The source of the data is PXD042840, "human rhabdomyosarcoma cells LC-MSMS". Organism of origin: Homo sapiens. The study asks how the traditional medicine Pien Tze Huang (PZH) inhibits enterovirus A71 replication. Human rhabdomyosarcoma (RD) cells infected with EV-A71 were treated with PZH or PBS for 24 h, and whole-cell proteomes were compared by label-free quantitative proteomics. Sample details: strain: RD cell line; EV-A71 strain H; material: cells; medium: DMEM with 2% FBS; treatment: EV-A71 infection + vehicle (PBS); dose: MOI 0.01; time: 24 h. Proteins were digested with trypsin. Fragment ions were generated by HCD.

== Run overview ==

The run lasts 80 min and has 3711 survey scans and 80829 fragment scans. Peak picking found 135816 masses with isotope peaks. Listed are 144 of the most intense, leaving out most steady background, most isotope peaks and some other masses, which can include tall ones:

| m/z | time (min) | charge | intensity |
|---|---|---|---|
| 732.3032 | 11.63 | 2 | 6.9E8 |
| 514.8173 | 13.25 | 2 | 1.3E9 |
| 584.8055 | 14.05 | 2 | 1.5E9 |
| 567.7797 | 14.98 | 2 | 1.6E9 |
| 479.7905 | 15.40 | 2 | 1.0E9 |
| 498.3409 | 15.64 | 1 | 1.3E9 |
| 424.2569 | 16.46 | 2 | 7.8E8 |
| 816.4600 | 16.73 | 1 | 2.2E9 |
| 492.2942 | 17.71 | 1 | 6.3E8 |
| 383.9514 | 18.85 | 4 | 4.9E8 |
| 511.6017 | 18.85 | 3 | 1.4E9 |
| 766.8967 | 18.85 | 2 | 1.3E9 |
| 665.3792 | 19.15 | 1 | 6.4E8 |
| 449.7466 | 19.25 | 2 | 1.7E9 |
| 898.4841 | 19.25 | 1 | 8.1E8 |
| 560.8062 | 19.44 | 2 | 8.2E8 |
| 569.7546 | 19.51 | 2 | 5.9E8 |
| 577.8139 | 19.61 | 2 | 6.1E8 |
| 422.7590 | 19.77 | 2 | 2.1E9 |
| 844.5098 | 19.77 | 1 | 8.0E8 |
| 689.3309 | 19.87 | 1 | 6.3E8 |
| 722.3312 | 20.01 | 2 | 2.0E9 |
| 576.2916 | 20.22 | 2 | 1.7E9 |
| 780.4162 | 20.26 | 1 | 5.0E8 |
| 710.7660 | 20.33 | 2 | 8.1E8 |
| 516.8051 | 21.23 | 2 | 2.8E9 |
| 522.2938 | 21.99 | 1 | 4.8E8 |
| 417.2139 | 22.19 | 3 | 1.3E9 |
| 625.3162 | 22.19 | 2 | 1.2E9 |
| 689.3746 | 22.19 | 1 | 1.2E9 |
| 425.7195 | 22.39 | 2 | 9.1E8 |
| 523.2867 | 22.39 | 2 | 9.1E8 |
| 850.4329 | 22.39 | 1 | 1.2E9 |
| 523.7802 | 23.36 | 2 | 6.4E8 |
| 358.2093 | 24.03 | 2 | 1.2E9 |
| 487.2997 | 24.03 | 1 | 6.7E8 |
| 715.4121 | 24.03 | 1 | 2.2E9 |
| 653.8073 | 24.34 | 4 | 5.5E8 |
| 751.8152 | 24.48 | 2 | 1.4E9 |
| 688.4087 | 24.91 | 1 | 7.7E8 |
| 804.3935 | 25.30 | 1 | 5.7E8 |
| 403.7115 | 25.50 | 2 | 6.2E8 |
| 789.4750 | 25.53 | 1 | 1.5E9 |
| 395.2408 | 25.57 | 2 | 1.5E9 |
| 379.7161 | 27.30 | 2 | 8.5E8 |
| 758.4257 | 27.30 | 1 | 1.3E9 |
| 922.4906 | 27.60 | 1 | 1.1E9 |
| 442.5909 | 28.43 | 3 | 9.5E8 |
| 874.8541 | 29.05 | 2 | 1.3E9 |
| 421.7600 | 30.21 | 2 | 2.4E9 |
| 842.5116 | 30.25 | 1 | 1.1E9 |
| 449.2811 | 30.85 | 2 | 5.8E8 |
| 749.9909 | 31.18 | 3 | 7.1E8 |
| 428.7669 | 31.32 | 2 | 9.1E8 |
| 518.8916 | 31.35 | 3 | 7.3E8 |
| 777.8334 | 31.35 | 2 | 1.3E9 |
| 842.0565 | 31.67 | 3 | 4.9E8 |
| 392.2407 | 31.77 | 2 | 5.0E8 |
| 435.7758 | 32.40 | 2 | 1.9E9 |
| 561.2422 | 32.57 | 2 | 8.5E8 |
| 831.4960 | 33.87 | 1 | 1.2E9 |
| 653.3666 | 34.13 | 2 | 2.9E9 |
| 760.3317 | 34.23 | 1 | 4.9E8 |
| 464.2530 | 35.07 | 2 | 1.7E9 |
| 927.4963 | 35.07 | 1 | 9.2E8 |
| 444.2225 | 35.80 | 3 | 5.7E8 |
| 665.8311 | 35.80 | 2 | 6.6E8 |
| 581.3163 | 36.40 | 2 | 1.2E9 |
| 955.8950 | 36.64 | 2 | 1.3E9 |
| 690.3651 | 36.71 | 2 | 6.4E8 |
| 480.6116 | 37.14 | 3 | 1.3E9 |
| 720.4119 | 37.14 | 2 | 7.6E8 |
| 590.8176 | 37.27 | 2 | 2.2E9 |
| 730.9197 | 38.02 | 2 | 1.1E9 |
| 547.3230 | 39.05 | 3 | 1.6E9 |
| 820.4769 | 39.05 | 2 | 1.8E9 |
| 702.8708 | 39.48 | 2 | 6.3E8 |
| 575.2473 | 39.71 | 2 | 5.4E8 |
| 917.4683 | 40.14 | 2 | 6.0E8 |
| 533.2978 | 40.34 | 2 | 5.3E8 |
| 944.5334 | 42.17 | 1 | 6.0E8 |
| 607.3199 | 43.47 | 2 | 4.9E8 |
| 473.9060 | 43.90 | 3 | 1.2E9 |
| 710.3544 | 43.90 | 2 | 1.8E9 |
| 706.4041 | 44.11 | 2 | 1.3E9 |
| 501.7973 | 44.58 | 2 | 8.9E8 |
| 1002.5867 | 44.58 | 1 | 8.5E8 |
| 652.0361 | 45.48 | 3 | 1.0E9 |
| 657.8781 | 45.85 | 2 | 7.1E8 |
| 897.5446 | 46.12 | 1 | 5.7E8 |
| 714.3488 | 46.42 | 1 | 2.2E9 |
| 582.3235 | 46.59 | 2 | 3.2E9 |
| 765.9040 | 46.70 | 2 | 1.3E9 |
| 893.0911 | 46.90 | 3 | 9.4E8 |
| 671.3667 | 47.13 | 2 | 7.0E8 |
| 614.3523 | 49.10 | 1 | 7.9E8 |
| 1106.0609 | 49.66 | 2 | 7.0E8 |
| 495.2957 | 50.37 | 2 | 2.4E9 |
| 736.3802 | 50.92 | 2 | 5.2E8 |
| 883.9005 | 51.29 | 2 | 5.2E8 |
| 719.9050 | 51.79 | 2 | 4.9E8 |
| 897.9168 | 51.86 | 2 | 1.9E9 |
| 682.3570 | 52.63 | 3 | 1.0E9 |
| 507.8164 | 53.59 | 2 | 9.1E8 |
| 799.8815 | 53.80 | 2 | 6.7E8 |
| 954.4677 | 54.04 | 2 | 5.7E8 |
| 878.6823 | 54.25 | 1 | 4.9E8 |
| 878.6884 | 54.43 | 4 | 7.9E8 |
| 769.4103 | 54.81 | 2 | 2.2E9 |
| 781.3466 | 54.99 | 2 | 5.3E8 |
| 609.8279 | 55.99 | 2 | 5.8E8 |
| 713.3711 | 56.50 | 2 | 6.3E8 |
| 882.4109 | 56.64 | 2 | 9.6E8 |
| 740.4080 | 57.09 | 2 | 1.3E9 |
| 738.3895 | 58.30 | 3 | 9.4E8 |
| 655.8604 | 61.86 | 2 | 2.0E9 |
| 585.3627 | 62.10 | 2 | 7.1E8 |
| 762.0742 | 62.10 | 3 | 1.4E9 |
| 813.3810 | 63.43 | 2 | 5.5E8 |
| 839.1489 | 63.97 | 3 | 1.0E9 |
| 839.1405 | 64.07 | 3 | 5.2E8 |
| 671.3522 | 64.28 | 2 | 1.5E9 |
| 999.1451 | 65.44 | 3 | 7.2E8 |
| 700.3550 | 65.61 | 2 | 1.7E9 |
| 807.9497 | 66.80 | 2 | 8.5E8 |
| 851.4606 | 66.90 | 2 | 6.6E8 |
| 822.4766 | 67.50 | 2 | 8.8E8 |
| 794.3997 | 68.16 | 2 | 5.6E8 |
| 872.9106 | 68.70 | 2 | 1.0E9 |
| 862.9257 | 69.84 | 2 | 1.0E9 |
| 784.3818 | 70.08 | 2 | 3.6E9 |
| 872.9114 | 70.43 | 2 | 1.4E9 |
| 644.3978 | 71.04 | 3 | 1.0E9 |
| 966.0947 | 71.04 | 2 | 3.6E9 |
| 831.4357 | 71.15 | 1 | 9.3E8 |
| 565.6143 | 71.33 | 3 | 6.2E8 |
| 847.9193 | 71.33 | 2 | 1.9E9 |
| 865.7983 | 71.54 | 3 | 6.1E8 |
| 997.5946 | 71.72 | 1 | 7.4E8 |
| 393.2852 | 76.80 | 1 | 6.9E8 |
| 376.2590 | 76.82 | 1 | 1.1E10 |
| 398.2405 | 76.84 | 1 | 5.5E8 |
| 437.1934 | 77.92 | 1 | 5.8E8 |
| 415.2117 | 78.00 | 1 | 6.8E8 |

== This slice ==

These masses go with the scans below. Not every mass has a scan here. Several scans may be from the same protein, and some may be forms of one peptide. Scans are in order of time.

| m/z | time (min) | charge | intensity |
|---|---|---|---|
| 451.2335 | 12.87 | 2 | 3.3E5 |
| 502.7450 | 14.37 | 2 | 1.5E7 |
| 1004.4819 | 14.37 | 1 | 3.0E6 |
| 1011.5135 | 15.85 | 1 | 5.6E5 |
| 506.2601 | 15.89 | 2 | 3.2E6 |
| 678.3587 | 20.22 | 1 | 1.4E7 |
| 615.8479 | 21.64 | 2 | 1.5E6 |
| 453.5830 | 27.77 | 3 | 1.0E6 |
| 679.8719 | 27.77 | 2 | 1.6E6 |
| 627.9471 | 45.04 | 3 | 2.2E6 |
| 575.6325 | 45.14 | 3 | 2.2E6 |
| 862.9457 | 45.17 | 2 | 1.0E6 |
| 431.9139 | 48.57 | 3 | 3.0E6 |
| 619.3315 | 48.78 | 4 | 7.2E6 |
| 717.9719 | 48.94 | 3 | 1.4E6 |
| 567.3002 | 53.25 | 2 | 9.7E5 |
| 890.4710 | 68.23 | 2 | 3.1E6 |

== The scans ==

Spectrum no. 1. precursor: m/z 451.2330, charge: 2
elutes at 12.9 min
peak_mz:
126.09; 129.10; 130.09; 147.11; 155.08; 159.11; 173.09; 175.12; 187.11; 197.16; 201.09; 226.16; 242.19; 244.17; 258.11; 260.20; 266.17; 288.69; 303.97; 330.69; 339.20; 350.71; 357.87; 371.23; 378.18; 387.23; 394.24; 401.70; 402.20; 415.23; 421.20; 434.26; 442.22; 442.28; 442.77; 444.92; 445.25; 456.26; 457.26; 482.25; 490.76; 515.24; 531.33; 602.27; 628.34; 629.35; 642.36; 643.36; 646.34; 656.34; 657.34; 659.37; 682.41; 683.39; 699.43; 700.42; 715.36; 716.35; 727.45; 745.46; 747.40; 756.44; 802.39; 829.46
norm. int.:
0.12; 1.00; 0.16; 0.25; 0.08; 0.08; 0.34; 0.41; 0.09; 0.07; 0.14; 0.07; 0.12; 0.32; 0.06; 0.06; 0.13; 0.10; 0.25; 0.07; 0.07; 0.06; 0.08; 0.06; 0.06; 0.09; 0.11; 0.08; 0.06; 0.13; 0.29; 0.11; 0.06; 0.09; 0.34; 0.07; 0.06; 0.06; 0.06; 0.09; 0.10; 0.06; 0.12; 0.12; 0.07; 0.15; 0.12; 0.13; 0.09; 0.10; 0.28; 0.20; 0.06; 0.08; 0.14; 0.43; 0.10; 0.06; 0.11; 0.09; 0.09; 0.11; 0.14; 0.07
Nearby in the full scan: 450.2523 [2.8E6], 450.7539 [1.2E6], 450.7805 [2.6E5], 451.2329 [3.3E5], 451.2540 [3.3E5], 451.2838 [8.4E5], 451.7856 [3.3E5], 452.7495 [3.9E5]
Identified fragments: 147.11 (y1), 378.18 (y3), 515.24 (y4), 602.27 (y5), 715.36 (y6), 802.39 (y7), 401.70 (y7²⁺), 187.11 (b2), 387.23 (b4), 129.10 (y1-H2O), 130.09 (y1-NH3), 159.11 (a2)
What it could be:
1. VSLSHAC[Carbamidomethyl]K [high, 90%]

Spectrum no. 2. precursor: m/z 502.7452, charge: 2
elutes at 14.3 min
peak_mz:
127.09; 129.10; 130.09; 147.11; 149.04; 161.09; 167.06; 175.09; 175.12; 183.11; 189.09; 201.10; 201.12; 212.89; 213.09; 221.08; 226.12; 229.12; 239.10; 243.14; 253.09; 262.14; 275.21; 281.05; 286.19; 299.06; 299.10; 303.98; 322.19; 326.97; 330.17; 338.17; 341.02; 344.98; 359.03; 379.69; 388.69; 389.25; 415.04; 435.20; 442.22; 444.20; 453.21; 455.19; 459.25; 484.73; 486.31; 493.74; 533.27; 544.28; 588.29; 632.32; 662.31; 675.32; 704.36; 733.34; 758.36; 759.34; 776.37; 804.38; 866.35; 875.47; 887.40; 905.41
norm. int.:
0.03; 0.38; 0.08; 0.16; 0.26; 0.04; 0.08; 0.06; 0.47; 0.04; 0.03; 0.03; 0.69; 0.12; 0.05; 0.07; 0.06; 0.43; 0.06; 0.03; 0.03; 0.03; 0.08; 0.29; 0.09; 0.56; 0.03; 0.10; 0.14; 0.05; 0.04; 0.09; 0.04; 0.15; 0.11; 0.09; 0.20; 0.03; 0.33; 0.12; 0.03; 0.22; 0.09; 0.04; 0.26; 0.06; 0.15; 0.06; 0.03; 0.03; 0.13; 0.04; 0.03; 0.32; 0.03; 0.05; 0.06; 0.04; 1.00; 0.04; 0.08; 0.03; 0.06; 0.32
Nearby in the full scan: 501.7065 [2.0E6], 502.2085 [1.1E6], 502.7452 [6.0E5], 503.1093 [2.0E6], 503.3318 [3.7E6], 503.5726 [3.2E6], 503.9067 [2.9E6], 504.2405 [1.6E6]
Identified fragments: 175.12 (y1), 322.19 (y2), 459.25 (y3), 588.29 (y4), 675.32 (y5), 338.17 (y5²⁺), 776.37 (y6), 388.69 (y6²⁺), 905.41 (y7), 453.21 (y7²⁺), 229.12 (b2), 330.17 (b3), 442.22 (y3-NH3), 758.36 (y6-H2O), 759.34 (y6-NH3), 379.69 (y6-H2O²⁺), 887.40 (y7-H2O), 444.20 (y7-H2O²⁺), 201.12 (a2), 493.74 (precursor-H2O²⁺), 161.09 (internal-TS-CO), 189.09 (internal-TS), 455.19 (internal-TSEH)
What it could be:
1. VETSEHFR [very high, 99%]

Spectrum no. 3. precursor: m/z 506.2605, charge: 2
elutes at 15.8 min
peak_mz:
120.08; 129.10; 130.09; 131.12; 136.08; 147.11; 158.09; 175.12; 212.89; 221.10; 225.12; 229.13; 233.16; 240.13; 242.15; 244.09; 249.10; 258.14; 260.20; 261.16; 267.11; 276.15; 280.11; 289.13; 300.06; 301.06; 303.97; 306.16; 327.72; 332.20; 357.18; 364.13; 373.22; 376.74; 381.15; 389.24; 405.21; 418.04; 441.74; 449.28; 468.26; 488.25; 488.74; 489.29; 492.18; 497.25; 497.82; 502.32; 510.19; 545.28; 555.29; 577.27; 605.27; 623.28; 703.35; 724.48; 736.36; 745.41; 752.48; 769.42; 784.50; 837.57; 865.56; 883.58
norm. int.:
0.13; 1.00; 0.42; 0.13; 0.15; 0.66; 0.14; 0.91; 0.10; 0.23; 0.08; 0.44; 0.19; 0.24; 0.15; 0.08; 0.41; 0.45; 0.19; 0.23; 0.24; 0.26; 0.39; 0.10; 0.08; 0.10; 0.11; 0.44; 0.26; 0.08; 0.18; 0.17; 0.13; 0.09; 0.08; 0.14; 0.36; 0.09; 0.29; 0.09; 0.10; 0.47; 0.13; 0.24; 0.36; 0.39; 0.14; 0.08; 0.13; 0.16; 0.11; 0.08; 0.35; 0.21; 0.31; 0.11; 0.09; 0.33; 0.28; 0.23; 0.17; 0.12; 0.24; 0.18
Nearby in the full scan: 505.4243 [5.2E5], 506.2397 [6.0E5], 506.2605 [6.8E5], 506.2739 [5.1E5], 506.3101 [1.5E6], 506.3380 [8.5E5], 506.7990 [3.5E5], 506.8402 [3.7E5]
Identified fragments: 147.11 (y1), 276.15 (y2), 389.24 (y3), 502.32 (y4), 745.41 (y6), 441.74 (y7²⁺), 267.11 (b2), 510.19 (b4), 623.28 (b5), 736.36 (b6), 129.10 (y1-H2O), 130.09 (y1-NH3), 258.14 (y2-H2O), 249.10 (b2-H2O), 364.13 (b3-H2O), 492.18 (b4-H2O), 605.27 (b5-H2O), 497.25 (precursor-H2O²⁺), 357.18 (internal-DQL), 381.15 (internal-HDQ)
What it could be:
1. EHDQLIEK [very high, 99%]

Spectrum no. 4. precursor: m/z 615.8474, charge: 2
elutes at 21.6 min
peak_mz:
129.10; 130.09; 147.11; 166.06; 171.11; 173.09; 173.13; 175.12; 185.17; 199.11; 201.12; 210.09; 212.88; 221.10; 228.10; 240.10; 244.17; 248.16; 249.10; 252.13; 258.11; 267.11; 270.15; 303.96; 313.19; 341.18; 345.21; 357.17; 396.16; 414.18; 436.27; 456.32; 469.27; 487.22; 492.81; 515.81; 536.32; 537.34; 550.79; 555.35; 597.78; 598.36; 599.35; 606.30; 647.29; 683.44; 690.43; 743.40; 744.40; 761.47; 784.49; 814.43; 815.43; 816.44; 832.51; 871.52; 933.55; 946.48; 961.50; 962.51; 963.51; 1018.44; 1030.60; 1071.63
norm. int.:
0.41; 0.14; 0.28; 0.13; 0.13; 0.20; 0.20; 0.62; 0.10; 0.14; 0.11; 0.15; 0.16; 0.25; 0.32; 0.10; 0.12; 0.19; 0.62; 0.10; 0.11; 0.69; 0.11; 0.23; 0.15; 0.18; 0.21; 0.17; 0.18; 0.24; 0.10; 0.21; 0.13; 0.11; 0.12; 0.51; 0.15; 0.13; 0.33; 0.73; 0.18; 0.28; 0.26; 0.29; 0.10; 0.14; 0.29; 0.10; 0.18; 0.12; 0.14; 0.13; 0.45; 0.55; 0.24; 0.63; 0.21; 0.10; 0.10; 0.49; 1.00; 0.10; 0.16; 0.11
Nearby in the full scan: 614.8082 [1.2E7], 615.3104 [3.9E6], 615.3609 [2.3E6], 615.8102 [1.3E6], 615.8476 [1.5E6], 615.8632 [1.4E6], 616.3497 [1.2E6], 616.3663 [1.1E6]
Identified fragments: 147.11 (y1), 456.32 (y4), 690.43 (y6), 761.47 (y7), 832.51 (y8), 933.55 (y9), 1030.60 (y10), 515.81 (y10²⁺), 129.10 (y1-H2O), 130.09 (y1-NH3), 173.09 (a2), 270.15 (a3)
What it could be:
1. AEPTAAPHPVLK [very high, 99%]
Looks chimeric with: EHFAQFGHVR [z=2] - 175.12 (y1), 267.11 (b2), 414.18 (b3), 743.40 (y6), 814.43 (y7), 961.50 (y8)

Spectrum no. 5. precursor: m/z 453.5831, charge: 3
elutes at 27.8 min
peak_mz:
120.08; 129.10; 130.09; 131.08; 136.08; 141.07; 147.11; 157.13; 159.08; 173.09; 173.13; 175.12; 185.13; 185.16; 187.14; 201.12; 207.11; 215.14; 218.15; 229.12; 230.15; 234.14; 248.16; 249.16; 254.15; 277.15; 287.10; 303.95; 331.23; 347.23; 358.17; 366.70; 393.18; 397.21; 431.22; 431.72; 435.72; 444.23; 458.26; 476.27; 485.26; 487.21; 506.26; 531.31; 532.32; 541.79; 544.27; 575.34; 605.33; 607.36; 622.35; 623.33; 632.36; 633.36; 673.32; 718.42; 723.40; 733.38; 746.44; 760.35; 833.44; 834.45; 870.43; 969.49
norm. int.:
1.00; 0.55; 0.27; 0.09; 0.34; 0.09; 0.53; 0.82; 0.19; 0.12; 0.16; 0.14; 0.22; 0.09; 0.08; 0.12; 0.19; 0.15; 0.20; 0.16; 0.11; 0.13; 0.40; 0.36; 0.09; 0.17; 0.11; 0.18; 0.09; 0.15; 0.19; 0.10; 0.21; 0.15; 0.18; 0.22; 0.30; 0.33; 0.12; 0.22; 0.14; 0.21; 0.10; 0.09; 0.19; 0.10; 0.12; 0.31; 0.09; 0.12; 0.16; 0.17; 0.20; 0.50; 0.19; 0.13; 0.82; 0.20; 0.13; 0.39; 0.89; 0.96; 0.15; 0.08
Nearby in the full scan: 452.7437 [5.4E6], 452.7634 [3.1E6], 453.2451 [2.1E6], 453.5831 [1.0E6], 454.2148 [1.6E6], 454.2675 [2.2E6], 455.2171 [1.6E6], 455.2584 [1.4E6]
Identified fragments: 147.11 (y1), 541.79 (y9²⁺), 623.33 (y10²⁺), 277.15 (b2), 870.43 (b7), 435.72 (b7²⁺), 969.49 (b8), 485.26 (b8²⁺), 129.10 (y1-H2O), 130.09 (y1-NH3), 249.16 (a2), 136.08 (immonium Y)
What it could be:
1. IYIVHDEVKDK [very high, 99%]

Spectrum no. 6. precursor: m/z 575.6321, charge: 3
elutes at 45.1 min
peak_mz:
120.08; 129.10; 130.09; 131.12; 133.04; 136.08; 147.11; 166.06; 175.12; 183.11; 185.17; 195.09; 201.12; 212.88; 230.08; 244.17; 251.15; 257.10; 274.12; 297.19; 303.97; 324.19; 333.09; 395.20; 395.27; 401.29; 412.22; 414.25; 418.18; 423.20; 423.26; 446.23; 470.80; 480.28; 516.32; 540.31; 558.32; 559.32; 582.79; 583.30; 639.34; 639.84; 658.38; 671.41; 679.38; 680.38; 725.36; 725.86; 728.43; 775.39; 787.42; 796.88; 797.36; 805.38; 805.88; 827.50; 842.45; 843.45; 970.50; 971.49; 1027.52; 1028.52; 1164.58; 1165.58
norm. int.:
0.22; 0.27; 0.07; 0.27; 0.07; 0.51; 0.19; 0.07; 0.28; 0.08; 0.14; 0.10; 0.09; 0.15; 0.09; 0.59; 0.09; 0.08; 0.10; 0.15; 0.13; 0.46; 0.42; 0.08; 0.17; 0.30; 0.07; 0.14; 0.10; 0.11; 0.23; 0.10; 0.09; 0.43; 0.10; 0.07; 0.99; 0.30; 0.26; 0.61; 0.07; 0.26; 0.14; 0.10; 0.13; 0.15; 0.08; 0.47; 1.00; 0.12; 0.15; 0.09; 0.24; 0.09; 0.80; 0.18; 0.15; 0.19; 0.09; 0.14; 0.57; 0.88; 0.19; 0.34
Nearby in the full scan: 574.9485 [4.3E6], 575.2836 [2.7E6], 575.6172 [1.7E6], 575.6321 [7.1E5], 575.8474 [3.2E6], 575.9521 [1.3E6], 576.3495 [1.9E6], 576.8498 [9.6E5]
Identified fragments: 147.11 (y1), 244.17 (y2), 446.23 (y4), 658.38 (y6), 787.42 (y7), 725.36 (y13²⁺), 775.39 (b7), 129.10 (y1-H2O), 130.09 (y1-NH3), 120.08 (immonium F), 136.08 (immonium Y)
What it could be:
1. FKEVAEAYEVLSDPK [high, 90%]
Looks chimeric with: IC[Carbamidomethyl]GDIHGQYYDLLR [z=3] - 175.12 (y1), 274.12 (b2), 401.29 (y3), 516.32 (y4), 679.38 (y5), 842.45 (y6), 970.50 (y7), 1027.52 (y8), 1164.58 (y9)

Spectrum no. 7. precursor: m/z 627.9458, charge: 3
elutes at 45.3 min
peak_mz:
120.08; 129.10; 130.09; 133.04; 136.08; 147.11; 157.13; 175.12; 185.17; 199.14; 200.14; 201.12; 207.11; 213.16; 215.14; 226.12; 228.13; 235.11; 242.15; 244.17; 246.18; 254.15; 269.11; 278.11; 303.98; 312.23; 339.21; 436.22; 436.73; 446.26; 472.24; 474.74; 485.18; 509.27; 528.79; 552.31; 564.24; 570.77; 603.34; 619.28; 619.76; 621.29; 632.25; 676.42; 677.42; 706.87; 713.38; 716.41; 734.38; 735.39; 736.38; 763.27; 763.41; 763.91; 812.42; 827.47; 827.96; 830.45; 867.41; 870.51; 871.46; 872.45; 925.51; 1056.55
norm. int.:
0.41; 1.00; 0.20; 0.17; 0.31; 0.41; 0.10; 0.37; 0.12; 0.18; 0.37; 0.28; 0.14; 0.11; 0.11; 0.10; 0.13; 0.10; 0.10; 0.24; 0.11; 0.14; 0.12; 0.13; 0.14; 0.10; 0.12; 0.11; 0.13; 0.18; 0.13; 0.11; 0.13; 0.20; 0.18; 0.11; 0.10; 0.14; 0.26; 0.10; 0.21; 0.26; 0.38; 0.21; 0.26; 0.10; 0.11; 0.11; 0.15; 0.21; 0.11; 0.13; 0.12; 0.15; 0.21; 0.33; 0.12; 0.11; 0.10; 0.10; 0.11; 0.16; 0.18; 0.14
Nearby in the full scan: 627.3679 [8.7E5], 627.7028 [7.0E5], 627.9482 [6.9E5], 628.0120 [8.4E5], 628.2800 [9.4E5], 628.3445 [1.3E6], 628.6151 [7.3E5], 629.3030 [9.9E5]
Identified fragments: 147.11 (y1), 246.18 (y2), 603.34 (y5), 716.41 (y6), 830.45 (y7), 269.11 (b2), 485.18 (b4), 632.25 (b5), 129.10 (y1-H2O), 130.09 (y1-NH3), 120.08 (immonium F), 133.04 (immonium C(cam))
What it could be:
1. HMSEFMEC[Carbamidomethyl]NLN[Deamidated]ELVK [high, 95%]

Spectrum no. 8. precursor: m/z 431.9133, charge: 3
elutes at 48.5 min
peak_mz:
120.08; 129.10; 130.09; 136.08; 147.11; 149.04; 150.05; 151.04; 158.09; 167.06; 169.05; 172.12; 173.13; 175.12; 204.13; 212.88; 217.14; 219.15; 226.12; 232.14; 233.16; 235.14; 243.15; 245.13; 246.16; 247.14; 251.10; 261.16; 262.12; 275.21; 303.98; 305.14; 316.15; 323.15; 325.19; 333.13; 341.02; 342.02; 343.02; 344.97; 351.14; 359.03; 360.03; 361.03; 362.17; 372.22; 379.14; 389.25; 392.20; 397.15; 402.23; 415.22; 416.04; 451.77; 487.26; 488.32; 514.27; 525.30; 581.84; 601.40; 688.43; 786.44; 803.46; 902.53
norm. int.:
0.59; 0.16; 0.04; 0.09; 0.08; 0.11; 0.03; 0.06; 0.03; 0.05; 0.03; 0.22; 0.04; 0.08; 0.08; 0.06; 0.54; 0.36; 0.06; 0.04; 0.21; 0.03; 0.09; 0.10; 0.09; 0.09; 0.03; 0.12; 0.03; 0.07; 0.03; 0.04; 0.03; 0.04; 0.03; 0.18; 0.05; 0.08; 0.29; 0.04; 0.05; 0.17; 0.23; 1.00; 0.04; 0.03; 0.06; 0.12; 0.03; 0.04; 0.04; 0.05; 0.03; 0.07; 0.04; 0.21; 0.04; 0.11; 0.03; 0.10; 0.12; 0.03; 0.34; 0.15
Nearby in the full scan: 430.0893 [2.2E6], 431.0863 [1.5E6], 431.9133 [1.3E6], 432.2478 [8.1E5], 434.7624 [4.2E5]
Identified fragments: nothing assigned
What it could be: no confident match

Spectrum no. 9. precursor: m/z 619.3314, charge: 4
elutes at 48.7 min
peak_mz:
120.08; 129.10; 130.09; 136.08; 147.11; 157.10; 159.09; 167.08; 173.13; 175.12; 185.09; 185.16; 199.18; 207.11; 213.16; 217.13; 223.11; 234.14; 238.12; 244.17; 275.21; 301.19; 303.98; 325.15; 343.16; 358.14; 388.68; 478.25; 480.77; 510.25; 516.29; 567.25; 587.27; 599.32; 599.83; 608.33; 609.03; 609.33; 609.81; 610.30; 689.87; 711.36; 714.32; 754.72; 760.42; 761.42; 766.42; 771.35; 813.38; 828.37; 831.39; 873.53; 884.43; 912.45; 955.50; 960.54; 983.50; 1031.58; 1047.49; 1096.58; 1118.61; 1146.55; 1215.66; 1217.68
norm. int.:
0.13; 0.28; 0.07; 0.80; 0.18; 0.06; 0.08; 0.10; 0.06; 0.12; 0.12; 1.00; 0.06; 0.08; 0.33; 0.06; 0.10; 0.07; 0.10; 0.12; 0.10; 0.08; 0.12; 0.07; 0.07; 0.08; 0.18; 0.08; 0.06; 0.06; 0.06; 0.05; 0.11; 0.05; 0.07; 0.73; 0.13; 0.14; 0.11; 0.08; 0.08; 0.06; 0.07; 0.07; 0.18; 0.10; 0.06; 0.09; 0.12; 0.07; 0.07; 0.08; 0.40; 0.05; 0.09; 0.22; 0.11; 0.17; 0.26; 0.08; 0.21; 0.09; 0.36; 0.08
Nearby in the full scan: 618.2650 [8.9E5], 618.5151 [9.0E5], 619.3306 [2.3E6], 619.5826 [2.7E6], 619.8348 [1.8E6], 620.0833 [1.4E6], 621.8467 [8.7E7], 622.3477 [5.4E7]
Identified fragments: nothing assigned
What it could be: unassigned

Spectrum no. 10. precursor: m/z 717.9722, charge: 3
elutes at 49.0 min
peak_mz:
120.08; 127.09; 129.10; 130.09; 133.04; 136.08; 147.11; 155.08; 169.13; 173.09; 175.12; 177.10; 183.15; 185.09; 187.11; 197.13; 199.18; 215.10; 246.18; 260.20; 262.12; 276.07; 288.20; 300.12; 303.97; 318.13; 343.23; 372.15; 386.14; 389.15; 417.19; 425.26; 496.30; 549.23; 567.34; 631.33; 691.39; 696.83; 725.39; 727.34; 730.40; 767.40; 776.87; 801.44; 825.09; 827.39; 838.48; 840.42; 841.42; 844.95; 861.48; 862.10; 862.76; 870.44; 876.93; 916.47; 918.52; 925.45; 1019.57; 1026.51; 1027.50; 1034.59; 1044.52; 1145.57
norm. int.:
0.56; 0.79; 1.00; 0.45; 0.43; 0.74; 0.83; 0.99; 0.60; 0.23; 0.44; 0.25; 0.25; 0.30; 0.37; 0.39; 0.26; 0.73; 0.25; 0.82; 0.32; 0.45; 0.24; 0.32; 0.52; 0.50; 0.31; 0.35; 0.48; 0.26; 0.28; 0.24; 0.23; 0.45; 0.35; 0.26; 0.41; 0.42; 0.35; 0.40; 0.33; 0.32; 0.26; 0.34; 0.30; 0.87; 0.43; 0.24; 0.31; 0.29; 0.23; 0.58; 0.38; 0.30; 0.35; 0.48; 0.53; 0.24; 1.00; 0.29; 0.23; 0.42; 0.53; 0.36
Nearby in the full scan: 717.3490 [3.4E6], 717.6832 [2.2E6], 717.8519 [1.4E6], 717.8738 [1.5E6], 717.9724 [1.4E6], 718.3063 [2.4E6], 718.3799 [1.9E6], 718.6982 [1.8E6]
Identified fragments: 175.12 (y1), 288.20 (y2), 425.26 (y3), 496.30 (y4), 567.34 (y5), 730.40 (y6), 801.44 (y7), 916.47 (y8), 1044.52 (y10), 1145.57 (y11), 696.83 (y13²⁺), 386.14 (b3), 1026.51 (y10-H2O), 1027.50 (y10-NH3), 389.15 (internal-LC[Carbamidomethyl]D), 133.04 (immonium C(cam)), 136.08 (immonium Y)
What it could be:
1. C[Pyro-carbamidomethyl]ELC[Carbamidomethyl]DVSC[Carbamidomethyl]TGADAYAAHIR [moderate, 70%]

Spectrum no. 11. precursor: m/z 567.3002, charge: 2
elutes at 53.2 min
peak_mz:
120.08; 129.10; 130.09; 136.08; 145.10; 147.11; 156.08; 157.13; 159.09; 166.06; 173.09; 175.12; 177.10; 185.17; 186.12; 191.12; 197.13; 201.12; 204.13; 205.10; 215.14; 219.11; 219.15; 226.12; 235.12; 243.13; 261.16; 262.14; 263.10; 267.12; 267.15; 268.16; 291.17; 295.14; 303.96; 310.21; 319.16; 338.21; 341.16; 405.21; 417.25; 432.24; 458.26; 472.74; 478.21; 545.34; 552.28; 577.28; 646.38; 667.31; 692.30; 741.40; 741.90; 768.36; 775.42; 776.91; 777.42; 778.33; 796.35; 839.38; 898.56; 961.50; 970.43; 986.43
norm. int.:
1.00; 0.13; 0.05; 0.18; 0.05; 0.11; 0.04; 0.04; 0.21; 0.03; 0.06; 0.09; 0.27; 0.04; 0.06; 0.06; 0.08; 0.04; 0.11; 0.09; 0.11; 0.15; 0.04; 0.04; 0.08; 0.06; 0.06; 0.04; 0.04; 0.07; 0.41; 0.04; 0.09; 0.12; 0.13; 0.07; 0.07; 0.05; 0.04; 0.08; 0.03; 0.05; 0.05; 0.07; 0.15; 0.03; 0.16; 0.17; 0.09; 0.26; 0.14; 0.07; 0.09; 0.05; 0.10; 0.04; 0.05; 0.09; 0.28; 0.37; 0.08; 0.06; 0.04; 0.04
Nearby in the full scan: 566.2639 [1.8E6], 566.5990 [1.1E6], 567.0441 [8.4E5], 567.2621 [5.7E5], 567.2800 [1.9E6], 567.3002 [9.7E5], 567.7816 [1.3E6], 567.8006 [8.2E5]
Identified fragments: 147.11 (y1), 204.13 (y2), 319.16 (y3), 432.24 (y4), 545.34 (y5), 646.38 (y6), 775.42 (y7), 961.50 (y8), 173.09 (b2), 129.10 (y1-H2O), 130.09 (y1-NH3), 186.12 (y2-H2O), 472.74 (y8-NH3²⁺), 341.16 (b3-H2O), 145.10 (a2), 159.09 (immonium W)
What it could be:
1. ATWETILDGK [very high, 99%]

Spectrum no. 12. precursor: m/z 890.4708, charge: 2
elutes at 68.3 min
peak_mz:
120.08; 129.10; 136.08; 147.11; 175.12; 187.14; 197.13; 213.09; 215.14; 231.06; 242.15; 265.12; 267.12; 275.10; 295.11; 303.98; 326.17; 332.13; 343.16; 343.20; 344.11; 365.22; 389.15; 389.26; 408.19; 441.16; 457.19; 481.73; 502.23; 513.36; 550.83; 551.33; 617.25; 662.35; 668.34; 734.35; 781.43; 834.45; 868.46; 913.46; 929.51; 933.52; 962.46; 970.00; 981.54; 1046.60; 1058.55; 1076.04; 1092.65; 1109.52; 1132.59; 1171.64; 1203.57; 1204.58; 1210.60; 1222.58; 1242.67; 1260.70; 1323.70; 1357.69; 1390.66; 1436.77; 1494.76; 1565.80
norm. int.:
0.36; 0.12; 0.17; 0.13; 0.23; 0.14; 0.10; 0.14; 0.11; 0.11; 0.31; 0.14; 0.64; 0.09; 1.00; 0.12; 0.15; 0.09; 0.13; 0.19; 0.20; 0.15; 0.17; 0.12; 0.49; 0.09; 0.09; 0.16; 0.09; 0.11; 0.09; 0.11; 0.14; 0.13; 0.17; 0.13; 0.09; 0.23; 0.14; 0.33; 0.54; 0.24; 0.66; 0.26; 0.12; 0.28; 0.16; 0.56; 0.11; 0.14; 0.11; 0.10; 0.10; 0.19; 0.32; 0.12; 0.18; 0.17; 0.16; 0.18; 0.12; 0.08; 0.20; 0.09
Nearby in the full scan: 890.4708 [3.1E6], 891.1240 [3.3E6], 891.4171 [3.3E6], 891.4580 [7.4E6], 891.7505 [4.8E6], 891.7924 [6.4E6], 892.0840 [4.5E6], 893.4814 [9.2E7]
Identified fragments: 147.11 (y1), 365.22 (y3), 834.45 (y8), 933.52 (y9), 1046.60 (y10), 1260.70 (y12), 129.10 (y1-H2O), 275.10 (b2-H2O), 332.13 (b3-H2O), 389.15 (b4-H2O), 502.23 (b5-H2O), 617.25 (b6-H2O), 265.12 (a2), 242.15 (internal-AGI), 343.16 (internal-GGLD), 120.08 (immonium F), 136.08 (immonium Y)
What it could be:
1. EYGGLDVLVNNAGIAFK [high, 90%]

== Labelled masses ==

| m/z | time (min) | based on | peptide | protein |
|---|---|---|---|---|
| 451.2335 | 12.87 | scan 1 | VSLSHAC[Carbamidomethyl]K | TRMT1 |
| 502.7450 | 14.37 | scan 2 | VETSEHFR | TMPO |
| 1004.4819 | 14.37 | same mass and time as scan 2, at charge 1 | VETSEHFR | TMPO |
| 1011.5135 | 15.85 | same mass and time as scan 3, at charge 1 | EHDQLIEK | XPO1 |
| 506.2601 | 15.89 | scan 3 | EHDQLIEK | XPO1 |
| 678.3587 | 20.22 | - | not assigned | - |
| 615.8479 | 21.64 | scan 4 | AEPTAAPHPVLK | GATAD2A |
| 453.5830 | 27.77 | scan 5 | IYIVHDEVKDK | PSMA3 |
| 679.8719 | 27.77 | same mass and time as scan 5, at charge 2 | IYIVHDEVKDK | PSMA3 |
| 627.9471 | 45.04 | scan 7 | HMSEFMEC[Carbamidomethyl]NLN[Deamidated]ELVK | PSMA1 |
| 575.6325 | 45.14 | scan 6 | FKEVAEAYEVLSDPK | DNAJB4 |
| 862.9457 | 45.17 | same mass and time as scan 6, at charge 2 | FKEVAEAYEVLSDPK | DNAJB4 |
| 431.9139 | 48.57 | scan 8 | not assigned | - |
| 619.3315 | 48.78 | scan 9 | not assigned | - |
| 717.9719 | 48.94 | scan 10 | C[Pyro-carbamidomethyl]ELC[Carbamidomethyl]DVSC[Carbamidomethyl]TGADAYAAHIR (uncertain) | ZFR, if the peptide is right |
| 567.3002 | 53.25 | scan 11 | ATWETILDGK | SUZ12 |
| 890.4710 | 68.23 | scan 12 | EYGGLDVLVNNAGIAFK | CBR1 |